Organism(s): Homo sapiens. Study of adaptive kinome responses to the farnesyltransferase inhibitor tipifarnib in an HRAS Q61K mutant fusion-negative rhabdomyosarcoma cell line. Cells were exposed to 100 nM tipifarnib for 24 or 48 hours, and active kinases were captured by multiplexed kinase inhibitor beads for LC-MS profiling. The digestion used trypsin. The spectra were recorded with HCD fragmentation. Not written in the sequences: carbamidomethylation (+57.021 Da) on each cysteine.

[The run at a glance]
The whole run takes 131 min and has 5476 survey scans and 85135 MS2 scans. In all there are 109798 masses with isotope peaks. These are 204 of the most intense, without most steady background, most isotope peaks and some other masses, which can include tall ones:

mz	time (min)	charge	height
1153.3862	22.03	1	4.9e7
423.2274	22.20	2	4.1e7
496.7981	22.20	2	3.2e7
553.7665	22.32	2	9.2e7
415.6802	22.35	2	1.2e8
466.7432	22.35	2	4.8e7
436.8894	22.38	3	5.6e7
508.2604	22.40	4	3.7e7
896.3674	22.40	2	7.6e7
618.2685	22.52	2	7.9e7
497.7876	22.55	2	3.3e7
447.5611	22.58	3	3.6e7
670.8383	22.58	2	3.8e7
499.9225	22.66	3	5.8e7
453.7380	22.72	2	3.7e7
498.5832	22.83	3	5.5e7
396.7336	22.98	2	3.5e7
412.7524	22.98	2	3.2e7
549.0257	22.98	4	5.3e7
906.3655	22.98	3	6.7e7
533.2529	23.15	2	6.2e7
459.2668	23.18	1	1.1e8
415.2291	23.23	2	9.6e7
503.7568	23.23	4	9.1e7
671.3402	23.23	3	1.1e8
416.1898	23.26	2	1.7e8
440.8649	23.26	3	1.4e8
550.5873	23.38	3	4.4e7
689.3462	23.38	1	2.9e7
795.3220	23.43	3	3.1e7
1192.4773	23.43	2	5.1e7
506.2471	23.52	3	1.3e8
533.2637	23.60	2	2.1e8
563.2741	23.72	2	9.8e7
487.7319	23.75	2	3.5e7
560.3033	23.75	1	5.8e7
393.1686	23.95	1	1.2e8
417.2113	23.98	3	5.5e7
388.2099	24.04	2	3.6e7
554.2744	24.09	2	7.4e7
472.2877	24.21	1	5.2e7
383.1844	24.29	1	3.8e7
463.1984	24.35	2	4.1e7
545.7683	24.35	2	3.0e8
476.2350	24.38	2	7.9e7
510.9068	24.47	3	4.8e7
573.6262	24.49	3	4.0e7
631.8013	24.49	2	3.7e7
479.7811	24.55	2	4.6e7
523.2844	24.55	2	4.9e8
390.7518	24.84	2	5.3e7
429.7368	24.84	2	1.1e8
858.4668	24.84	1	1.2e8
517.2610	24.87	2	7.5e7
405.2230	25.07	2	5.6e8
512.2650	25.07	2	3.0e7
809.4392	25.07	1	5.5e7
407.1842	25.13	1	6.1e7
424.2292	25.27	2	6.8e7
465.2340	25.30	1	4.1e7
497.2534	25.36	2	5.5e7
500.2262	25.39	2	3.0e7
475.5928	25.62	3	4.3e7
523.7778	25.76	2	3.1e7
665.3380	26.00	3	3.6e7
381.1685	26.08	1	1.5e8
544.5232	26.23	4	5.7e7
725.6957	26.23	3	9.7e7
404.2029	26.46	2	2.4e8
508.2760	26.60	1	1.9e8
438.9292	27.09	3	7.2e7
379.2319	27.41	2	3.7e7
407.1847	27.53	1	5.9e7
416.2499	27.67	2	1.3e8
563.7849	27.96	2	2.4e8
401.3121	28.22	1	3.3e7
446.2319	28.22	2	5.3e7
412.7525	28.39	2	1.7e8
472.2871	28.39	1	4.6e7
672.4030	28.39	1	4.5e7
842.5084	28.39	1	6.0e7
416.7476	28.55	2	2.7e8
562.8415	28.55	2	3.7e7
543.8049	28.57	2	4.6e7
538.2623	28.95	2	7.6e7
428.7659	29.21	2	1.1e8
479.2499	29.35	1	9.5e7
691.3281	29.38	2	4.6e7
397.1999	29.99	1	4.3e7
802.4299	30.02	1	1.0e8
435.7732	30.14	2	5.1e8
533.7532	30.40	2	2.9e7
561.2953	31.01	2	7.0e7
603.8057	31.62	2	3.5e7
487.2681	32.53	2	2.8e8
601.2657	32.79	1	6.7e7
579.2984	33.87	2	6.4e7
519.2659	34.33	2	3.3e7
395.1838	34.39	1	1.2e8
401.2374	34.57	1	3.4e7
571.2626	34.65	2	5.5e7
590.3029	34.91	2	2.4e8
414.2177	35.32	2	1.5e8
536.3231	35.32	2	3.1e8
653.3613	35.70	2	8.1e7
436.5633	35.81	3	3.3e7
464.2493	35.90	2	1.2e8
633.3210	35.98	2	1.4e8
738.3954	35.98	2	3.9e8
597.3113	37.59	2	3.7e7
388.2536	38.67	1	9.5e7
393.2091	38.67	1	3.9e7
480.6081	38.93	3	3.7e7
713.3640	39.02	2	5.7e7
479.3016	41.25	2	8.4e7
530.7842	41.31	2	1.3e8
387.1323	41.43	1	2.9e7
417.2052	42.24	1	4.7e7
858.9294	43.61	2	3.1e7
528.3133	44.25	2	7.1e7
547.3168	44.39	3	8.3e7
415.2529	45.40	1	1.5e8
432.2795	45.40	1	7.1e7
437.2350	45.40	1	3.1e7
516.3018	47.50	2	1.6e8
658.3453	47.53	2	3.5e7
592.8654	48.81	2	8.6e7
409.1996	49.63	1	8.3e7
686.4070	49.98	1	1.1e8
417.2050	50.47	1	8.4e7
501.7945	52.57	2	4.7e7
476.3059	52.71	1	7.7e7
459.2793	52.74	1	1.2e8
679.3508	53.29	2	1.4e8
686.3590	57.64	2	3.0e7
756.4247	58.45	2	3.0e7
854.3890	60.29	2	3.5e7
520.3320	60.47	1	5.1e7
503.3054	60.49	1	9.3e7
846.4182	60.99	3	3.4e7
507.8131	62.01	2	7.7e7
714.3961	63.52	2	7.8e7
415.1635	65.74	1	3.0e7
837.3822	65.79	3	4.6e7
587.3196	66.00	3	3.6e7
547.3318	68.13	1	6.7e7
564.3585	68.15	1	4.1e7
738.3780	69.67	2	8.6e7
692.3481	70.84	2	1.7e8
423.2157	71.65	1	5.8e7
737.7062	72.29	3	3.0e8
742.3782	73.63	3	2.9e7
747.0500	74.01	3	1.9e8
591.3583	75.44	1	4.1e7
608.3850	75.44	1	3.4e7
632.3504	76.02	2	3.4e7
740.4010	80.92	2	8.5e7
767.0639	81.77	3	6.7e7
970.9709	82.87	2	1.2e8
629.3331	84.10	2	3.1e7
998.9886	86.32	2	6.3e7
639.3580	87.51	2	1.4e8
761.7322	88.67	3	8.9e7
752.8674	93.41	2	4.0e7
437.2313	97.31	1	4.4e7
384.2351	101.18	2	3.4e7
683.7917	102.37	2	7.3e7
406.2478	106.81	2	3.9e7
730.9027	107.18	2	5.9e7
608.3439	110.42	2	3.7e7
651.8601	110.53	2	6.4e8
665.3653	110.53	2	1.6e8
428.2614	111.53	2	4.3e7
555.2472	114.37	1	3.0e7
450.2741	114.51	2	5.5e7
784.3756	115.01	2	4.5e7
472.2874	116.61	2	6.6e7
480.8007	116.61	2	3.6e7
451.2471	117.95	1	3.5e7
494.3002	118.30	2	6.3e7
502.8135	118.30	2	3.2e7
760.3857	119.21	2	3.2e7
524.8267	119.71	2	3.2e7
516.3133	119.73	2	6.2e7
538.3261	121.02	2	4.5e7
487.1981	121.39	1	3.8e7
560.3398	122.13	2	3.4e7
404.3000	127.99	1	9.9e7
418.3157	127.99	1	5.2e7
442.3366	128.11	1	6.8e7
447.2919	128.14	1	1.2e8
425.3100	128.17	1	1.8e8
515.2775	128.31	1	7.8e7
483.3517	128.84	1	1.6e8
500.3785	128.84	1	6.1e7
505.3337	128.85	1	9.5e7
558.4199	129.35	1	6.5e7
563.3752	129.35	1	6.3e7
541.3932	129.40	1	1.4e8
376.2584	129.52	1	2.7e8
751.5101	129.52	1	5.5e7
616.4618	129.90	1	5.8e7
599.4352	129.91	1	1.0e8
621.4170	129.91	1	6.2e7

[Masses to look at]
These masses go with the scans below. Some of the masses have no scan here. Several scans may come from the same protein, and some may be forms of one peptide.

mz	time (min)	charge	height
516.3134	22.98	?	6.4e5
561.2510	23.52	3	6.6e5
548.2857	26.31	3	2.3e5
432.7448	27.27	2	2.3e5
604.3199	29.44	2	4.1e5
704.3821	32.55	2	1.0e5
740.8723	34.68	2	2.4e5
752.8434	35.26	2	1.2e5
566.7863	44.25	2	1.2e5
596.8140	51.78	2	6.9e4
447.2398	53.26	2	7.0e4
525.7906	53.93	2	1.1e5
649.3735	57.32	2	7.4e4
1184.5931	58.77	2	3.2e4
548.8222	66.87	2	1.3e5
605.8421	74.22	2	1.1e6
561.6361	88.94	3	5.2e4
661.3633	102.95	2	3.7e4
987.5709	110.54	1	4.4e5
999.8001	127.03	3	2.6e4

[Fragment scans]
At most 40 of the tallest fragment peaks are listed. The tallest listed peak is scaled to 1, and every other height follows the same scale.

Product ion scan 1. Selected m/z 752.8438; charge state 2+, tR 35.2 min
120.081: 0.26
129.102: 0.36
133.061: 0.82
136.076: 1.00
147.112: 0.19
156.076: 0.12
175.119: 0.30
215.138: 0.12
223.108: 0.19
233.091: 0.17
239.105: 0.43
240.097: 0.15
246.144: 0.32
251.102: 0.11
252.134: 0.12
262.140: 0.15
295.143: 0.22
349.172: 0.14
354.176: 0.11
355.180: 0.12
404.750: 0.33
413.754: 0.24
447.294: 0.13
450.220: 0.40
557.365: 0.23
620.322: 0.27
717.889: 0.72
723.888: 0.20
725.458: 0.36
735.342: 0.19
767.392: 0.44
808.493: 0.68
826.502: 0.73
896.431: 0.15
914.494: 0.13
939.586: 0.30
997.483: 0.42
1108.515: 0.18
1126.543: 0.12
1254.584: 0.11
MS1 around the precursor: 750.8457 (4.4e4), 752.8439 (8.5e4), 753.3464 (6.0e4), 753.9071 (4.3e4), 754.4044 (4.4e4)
Top hit: YSEQTEFGITSDK - 0.99
From: Inhibitor of nuclear factor kappa-B kinase subunit beta (IKBKB, O14920)
Peak assignments: 120.081: imm. F; 129.102: y1-H2O+; 136.076: imm. Y; 147.112: y1+; 223.108: a2+; 233.091: b2-H2O+; 251.102: b2+; 262.140: y2+; 349.172: y3+; 450.220: y4+; 620.322: y6+; 767.392: y7+; 896.431: y8+; 997.483: y9+; 1108.515: y10-NH3+; 1254.584: y11+

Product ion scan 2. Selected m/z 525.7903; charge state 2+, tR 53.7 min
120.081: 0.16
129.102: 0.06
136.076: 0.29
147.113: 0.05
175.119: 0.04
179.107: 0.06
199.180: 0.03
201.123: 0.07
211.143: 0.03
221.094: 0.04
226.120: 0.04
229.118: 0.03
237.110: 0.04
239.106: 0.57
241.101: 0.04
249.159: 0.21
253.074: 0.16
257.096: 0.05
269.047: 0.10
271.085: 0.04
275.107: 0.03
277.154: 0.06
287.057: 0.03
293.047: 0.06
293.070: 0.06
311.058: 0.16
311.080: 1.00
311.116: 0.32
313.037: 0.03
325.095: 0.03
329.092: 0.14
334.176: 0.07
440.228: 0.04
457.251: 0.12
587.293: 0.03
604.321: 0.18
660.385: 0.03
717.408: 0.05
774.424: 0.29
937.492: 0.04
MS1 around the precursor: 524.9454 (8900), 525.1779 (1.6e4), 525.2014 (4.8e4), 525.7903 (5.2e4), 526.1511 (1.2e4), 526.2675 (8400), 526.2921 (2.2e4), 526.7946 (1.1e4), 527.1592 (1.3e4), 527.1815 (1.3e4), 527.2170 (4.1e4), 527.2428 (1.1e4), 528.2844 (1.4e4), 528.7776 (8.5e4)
Top hit: LYGIFPQGR - 0.99
From: Choline kinase alpha (CHKA, P35790)
Peak assignments: 120.081: imm. F; 136.076: imm. Y; 175.119: y1+; 249.159: a2+; 277.154: b2+; 334.176: b3+; 440.228: y4-NH3+; 457.251: y4+; 587.293: y5-NH3+; 604.321: y5+; 717.408: y6+; 774.424: y7+; 937.492: y8+

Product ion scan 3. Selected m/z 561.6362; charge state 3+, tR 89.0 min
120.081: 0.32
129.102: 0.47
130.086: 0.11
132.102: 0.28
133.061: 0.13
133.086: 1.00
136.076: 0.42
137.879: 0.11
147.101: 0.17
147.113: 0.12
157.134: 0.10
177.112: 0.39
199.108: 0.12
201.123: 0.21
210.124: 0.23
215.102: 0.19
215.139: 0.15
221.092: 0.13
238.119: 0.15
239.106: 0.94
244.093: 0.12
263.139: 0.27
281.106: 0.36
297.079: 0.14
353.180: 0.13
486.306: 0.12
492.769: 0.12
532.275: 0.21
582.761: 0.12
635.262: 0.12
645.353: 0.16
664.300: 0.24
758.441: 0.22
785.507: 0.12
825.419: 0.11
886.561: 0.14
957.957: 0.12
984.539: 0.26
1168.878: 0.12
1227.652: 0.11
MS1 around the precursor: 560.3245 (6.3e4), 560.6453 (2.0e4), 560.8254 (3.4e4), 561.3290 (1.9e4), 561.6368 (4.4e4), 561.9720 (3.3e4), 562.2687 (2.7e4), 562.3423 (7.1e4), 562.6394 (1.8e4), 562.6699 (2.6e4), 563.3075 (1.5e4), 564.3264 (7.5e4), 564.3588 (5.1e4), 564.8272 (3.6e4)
Top hit: VDVANSLPELLEQQK - 0.90
From: Nesprin-2 (SYNE2, Q8WXH0)
Peak assignments: 129.102: y1-H2O+; 130.086: y1-NH3+; 147.113: y1+; 215.102: b2+; 492.769: y8++; 532.275: y4+; 645.353: y5+; 758.441: y6+; 984.539: y8+

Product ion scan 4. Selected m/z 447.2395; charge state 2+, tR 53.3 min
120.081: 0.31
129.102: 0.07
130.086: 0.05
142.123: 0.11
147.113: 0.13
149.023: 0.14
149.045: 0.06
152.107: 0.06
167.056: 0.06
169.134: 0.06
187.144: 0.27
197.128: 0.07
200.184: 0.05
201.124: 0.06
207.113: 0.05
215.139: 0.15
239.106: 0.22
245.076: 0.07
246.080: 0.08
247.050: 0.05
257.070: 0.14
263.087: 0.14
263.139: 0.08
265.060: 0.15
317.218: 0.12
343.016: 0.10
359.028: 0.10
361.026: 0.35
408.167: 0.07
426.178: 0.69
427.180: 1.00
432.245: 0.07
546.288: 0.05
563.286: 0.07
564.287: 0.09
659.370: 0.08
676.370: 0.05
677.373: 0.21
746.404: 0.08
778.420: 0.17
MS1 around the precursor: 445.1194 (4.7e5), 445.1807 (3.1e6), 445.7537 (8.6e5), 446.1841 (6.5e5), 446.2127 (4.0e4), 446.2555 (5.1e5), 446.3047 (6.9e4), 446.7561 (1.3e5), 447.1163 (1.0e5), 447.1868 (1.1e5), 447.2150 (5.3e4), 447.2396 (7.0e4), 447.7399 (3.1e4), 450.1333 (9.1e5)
Top hit: FSVQSPTK - 0.85
Peak assignments: 120.081: imm. F; 129.102: y1-H2O+; 130.086: y1-NH3+; 147.113: y1+; 207.113: a2+; 432.245: y4+; 659.370: y6+; 746.404: y7+

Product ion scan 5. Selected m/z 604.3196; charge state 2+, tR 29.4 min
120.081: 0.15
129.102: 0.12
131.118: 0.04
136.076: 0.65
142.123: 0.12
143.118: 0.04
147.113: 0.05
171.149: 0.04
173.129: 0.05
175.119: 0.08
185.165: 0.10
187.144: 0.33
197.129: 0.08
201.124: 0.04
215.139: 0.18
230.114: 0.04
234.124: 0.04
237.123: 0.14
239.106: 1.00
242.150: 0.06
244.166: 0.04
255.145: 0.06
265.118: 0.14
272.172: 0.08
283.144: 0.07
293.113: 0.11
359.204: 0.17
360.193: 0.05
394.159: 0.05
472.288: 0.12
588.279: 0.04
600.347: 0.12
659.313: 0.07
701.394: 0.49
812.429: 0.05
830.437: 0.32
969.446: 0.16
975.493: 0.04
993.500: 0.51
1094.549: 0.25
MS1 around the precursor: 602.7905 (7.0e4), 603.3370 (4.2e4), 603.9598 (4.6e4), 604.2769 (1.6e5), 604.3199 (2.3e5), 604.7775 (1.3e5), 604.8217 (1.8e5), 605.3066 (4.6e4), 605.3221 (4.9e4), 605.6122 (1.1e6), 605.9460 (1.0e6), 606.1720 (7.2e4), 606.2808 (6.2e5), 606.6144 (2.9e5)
Top hit: ITYETQISPR - 0.99
From: Inhibitor of nuclear factor kappa-B kinase subunit beta (IKBKB, O14920)
Peak assignments: 136.076: imm. Y; 173.129: IS-CO internal; 175.119: y1+; 187.144: a2+; 197.129: b2-H2O+; 201.124: IS internal; 215.139: b2+; 230.114: TQ internal; 237.123: TY-CO internal; 242.150: QI internal; 255.145: y2-NH3+; 265.118: TY internal; 272.172: y2+; 293.113: YE internal; 359.204: y3+; 360.193: b3-H2O+; 394.159: TYE internal; 472.288: y4+; 600.347: y5+; 701.394: y6+; 812.429: y7-H2O+; 830.437: y7+; 975.493: y8-H2O+; 993.500: y8+; 1094.549: y9+

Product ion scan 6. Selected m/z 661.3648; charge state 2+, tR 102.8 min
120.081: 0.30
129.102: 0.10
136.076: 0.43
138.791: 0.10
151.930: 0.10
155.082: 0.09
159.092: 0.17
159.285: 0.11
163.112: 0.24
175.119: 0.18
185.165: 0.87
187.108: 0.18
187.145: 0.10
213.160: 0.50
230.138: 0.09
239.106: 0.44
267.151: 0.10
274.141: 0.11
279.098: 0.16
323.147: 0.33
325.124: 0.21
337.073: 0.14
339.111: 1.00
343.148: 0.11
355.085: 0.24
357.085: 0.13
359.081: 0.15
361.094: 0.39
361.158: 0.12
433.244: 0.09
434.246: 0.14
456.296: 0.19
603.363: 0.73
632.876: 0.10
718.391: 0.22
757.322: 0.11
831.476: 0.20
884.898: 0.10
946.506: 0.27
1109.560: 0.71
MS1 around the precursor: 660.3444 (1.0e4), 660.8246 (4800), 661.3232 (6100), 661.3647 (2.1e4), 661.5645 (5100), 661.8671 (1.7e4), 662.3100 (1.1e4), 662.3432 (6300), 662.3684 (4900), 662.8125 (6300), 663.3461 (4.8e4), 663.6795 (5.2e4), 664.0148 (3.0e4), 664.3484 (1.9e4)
Top hit: LVYDLDFPALR - 0.90
From: Rho-associated protein kinase 1 (ROCK1, Q13464)
Peak assignments: 120.081: imm. F; 136.076: imm. Y; 175.119: y1+; 185.165: a2+; 213.160: b2+; 279.098: YD internal; 456.296: y4+; 603.363: y5+; 718.391: y6+; 831.476: y7+; 946.506: y8+; 1109.560: y9+

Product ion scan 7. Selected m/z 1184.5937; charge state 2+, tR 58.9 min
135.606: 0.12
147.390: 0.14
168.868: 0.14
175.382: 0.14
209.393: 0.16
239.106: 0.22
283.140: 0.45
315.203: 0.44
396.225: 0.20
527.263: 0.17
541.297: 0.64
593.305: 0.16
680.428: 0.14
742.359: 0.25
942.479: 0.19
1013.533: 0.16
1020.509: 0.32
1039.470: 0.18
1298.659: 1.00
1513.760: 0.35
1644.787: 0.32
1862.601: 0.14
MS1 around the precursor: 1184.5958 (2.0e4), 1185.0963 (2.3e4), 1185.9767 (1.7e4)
Top hit: LSQPGQLMSQPSTASNSLPEPAK - 0.90
From: Inhibitor of nuclear factor kappa-B kinase subunit beta (IKBKB, O14920)
Peak assignments: 283.140: QPG internal; 315.203: y3+; 396.225: PGQL internal; 527.263: PGQLM internal; 541.297: y5+; 593.305: b6-H2O+; 942.479: b9+; 1013.533: y10+; 1020.509: y20++; 1298.659: y13+; 1513.760: b15+; 1644.787: y16+

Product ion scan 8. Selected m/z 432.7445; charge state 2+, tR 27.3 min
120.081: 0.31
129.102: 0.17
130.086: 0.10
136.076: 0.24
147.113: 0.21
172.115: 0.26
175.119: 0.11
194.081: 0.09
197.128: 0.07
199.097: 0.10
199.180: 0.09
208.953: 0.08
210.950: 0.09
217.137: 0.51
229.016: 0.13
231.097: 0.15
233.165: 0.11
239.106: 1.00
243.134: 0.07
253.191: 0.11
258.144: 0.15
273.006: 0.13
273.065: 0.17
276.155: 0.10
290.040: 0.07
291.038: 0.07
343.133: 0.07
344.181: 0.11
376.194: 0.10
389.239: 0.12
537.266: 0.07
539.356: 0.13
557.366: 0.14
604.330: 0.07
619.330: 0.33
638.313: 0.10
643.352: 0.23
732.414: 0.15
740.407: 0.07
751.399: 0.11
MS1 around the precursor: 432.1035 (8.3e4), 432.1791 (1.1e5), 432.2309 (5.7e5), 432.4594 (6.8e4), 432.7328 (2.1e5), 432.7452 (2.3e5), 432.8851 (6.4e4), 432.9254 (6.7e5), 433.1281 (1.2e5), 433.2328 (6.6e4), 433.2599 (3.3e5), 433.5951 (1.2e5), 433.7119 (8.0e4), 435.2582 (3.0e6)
Top hit: LLTEFNK - 0.90
Peak assignments: 120.081: imm. F; 129.102: y1-H2O+; 130.086: y1-NH3+; 147.113: y1+; 199.180: a2+; 537.266: y4+; 604.330: b5+; 638.313: y5+; 751.399: y6+

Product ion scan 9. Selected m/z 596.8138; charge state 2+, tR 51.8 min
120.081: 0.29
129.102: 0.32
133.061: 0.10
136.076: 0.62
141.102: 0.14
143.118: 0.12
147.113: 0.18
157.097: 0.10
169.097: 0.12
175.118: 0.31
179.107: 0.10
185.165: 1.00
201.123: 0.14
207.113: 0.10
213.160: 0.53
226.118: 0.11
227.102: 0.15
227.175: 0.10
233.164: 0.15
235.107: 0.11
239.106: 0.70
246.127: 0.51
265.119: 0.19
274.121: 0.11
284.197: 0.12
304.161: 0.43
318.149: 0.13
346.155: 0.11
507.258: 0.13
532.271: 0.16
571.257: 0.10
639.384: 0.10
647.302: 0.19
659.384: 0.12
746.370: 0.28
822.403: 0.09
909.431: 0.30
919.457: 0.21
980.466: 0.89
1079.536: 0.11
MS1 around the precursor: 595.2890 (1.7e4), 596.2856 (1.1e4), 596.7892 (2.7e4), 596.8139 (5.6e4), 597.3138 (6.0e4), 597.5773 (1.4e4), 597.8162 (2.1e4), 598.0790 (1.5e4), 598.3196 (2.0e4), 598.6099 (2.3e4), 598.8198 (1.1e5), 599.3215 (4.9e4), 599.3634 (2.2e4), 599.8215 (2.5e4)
Top hit: LVAYVDLDER - 0.99
From: Heterogeneous nuclear ribonucleoprotein R (HNRNPR, O43390)
Peak assignments: 136.076: imm. Y; 175.118: y1+; 185.165: a2+; 207.113: AY-CO internal; 213.160: b2+; 235.107: AY internal; 284.197: b3+; 304.161: y2+; 532.271: y4+; 647.302: y5+; 746.370: y6+; 909.431: y7+; 980.466: y8+; 1079.536: y9+

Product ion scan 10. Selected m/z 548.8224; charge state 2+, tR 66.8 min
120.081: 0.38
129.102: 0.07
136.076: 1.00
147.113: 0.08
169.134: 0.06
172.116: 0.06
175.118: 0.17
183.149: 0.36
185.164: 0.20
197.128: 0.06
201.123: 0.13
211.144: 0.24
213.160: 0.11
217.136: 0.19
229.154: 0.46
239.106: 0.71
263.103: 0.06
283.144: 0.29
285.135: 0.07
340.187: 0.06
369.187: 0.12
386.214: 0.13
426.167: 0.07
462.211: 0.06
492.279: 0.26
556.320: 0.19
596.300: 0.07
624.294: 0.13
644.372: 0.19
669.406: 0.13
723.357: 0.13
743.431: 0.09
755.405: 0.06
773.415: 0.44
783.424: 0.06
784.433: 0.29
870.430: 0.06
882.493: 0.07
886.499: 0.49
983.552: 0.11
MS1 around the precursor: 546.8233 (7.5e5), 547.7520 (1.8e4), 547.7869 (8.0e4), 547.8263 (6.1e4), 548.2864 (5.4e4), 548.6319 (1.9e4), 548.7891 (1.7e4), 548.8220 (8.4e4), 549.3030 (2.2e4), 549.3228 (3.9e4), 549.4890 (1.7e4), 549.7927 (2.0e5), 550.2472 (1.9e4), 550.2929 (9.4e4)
Top hit: LPLELENLR - 0.99
From: Choline kinase alpha (CHKA, P35790)
Peak assignments: 175.118: y1+; 183.149: a2+; 211.144: b2+; 340.187: PLE internal; 492.279: y8++; 644.372: y5+; 755.405: y6-H2O+; 773.415: y6+; 886.499: y7+; 983.552: y8+

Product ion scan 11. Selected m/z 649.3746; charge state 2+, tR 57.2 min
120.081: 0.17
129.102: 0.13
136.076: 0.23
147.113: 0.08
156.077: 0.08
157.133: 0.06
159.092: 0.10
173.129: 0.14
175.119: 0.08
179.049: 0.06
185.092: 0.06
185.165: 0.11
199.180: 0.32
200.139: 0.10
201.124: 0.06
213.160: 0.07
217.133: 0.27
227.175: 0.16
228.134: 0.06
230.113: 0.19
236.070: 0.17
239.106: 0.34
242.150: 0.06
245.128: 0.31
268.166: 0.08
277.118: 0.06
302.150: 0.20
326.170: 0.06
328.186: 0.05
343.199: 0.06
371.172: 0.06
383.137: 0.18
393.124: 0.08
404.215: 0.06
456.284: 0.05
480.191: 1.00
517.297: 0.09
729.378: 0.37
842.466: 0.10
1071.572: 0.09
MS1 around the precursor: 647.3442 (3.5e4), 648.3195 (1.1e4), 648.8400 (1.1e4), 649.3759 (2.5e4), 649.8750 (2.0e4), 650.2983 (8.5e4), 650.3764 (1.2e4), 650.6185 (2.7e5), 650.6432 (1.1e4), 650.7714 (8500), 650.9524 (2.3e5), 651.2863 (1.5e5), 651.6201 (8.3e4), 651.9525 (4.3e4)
Top hit: LITQLPDIQEK - 0.99
From: Nesprin-2 (SYNE2, Q8WXH0)
Peak assignments: 129.102: y1-H2O+; 147.113: y1+; 199.180: a2+; 227.175: b2+; 326.170: LPD internal; 343.199: ITQ internal; 404.215: y3+; 456.284: b4+; 517.297: y4+; 729.378: y6+; 842.466: y7+; 1071.572: y9+

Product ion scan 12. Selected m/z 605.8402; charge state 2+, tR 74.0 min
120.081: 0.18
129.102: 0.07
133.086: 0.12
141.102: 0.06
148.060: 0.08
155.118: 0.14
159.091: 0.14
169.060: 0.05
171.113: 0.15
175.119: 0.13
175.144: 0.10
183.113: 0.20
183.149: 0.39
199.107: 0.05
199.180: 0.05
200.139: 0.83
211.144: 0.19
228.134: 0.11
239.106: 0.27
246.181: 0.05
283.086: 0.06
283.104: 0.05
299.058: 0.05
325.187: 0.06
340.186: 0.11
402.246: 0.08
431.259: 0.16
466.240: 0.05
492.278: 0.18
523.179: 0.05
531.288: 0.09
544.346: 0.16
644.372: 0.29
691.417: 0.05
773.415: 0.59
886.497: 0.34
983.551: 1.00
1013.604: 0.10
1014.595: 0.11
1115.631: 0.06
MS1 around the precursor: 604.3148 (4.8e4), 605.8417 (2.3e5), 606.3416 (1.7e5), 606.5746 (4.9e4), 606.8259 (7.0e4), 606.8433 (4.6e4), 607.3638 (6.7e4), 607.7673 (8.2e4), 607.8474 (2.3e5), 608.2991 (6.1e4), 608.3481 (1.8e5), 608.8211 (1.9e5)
Compared with scan 10, the neutral mass is about 114.04 Da heavier. The peaks in common include that scan's y1+, y5+, y6+, y7+, y8+ and y8++. Moved by the same mass: scan 10's b2+ to 325.187 (b3+ here).
Top hit: NLPLELENLR - 0.99
From: Choline kinase alpha (CHKA, P35790)
Peak assignments: 175.119: y1+; 183.149: LP-CO internal; 200.139: a2+; 211.144: LP internal; 228.134: b2+; 325.187: b3+; 340.186: PLE internal; 402.246: y3+; 492.278: y8++; 531.288: y4+; 644.372: y5+; 773.415: y6+; 886.497: y7+; 983.551: y8+

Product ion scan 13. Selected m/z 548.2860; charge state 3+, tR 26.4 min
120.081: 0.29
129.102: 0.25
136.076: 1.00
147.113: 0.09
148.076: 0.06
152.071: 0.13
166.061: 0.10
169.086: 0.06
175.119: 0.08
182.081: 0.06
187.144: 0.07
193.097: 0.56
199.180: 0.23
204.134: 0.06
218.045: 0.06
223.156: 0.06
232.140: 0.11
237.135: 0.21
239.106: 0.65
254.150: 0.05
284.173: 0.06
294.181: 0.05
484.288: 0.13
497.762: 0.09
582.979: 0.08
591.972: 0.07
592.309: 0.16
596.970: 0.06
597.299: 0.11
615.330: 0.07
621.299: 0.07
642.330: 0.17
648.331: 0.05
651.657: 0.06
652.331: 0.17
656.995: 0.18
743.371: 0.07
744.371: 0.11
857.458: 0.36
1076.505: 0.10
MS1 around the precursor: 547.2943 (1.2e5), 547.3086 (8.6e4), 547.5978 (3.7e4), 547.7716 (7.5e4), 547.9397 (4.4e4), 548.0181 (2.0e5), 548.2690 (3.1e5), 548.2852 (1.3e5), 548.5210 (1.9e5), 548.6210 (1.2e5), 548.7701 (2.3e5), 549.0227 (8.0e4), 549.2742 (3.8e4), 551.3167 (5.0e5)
Top hit: LIPDKPATQCISDGK - 0.50
From: Inhibitor of nuclear factor kappa-B kinase subunit beta (IKBKB, O14920), if the peptide is right
Peak assignments: 129.102: y1-H2O+; 147.113: y1+; 199.180: a2+; 204.134: y2+; 284.173: b5++; 1076.505: y10+

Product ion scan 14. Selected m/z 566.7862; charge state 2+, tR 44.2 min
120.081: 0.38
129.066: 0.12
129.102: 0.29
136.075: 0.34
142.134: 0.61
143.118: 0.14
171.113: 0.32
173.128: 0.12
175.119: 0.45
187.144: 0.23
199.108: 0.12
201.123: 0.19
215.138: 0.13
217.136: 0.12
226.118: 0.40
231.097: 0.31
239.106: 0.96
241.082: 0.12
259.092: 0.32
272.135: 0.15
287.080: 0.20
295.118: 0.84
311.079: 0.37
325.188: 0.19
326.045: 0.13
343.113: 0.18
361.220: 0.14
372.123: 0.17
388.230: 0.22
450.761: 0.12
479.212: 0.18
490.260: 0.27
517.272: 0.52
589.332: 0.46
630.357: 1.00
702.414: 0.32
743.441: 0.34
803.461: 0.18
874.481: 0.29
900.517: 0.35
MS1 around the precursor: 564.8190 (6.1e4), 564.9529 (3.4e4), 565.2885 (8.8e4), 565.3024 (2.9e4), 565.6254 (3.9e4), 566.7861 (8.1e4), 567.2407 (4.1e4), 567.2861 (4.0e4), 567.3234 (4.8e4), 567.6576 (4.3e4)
Top hit: EEMLLEVNR - 0.99
From: Choline kinase alpha (CHKA, P35790)
Peak assignments: 175.119: y1+; 231.097: a2+; 241.082: b2-H2O+; 259.092: b2+; 272.135: y2-NH3+; 372.123: b3-H2O+; 388.230: y3+; 517.272: y4+; 630.357: y5+; 743.441: y6+; 874.481: y7+

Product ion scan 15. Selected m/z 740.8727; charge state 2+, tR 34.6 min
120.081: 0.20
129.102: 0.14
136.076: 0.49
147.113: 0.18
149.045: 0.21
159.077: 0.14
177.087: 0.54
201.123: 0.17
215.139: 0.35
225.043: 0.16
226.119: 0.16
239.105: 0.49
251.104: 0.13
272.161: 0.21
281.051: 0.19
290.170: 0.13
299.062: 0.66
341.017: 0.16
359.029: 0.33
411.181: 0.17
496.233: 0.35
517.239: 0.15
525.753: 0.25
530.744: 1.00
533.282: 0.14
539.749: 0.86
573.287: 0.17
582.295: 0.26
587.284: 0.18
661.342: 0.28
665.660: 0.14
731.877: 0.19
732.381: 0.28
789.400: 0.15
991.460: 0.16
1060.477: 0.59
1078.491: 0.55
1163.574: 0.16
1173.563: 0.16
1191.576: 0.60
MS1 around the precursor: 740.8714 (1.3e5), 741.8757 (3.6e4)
Top hit: IGPQHQAGSDSLLTG - 0.99
From: CCR4-NOT transcription complex subunit 7 (CNOT7, Q9UIV1)
Peak assignments: 159.077: y2-H2O+; 177.087: y2+; 201.123: SL internal; 215.139: LT internal; 226.119: PQ internal; 272.161: y3-H2O+; 290.170: y3+; 496.233: b10++; 530.744: b11-H2O++; 533.282: b5+; 539.749: b11++; 587.284: b12-H2O++; 661.342: b6+; 732.381: b7+; 789.400: b8+; 991.460: b10+; 1060.477: b11-H2O+; 1078.491: b11+; 1163.574: a12+; 1173.563: b12-H2O+; 1191.576: b12+

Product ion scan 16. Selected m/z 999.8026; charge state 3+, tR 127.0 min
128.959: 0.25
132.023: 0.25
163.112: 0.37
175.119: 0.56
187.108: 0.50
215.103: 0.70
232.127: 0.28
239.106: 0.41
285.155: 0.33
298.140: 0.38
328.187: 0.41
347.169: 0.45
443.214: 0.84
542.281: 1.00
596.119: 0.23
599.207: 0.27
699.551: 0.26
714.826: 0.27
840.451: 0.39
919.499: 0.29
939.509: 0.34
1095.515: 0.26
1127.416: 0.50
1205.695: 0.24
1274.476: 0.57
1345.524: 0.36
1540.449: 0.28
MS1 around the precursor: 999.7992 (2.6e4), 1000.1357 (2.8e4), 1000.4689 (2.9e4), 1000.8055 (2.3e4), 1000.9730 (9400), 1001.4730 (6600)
Top hit: DVLDVIGQVLPEATTTAFEYEDEDGDR - 0.90
From: Dual specificity mitogen-activated protein kinase kinase 5 (MAP2K5, Q13163)
Peak assignments: 175.119: y1+; 187.108: a2+; 215.103: b2+; 285.155: GQV internal; 298.140: PEA internal; 328.187: b3+; 347.169: y3+; 443.214: b4+; 542.281: b5+; 840.451: b8+; 939.509: b9+; 1127.416: y9+; 1274.476: y10+; 1345.524: y11+

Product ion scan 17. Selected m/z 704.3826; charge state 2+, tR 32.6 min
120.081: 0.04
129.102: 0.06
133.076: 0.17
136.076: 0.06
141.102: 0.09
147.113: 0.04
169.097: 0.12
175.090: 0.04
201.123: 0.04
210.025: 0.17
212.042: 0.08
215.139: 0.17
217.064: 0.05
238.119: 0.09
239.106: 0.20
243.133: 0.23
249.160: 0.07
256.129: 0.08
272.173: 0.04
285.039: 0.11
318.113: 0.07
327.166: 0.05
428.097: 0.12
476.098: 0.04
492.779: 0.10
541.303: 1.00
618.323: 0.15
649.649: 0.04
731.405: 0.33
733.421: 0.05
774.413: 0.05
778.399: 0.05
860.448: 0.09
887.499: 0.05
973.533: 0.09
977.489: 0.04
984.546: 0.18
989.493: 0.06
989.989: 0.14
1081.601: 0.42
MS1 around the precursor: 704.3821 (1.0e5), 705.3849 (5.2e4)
Top hit: SPAAPPPLPTTSSGK - 0.90
From: ALK tyrosine kinase receptor (ALK, Q9UM73)
Peak assignments: 129.102: y1-H2O+; 141.102: PA-CO internal; 147.113: y1+; 169.097: PA internal; 238.119: b3-H2O+; 256.129: b3+; 327.166: b4+; 492.779: y10++; 541.303: y11++; 618.323: b7+; 731.405: b8+; 887.499: y9+; 984.546: y10+; 1081.601: y11+

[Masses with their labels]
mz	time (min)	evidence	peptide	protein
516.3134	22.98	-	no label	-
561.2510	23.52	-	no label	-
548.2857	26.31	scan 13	LIPDKPATQCISDGK (only a guess)	IKBKB, if the peptide is right
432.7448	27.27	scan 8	LLTEFNK	-
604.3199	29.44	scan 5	ITYETQISPR	IKBKB
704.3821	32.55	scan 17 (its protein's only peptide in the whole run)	SPAAPPPLPTTSSGK	ALK (rests on one peptide)
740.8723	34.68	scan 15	IGPQHQAGSDSLLTG	CNOT7
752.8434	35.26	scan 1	YSEQTEFGITSDK	IKBKB
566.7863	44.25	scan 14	EEMLLEVNR	CHKA
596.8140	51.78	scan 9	LVAYVDLDER	HNRNPR
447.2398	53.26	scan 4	FSVQSPTK	-
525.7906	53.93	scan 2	LYGIFPQGR	CHKA
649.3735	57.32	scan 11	LITQLPDIQEK	SYNE2
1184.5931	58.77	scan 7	LSQPGQLMSQPSTASNSLPEPAK	IKBKB
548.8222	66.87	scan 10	LPLELENLR	CHKA
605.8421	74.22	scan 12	NLPLELENLR	CHKA
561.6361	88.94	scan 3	VDVANSLPELLEQQK	SYNE2
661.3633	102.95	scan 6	LVYDLDFPALR	ROCK1
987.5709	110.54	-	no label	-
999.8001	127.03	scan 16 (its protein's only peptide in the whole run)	DVLDVIGQVLPEATTTAFEYEDEDGDR	MAP2K5 (rests on one peptide)

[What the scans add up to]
- Scans 1, 5 and 7: 3 peptides of Inhibitor of nuclear factor kappa-B kinase subunit beta (IKBKB, O14920). These scans cover residues 395-404, 497-509 and 681-703 of its 756 residues. Scan 13 may belong here too.
- Scans 2, 10, 12 and 14: 4 peptides of Choline kinase alpha (CHKA, P35790). These scans cover residues 196-204, 281-290 and 403-411 of its 457 residues.
- Scans 3 and 11: 2 peptides of Nesprin-2 (SYNE2, Q8WXH0). These scans cover residues 5040-5050 and 5618-5632 of its 6885 residues.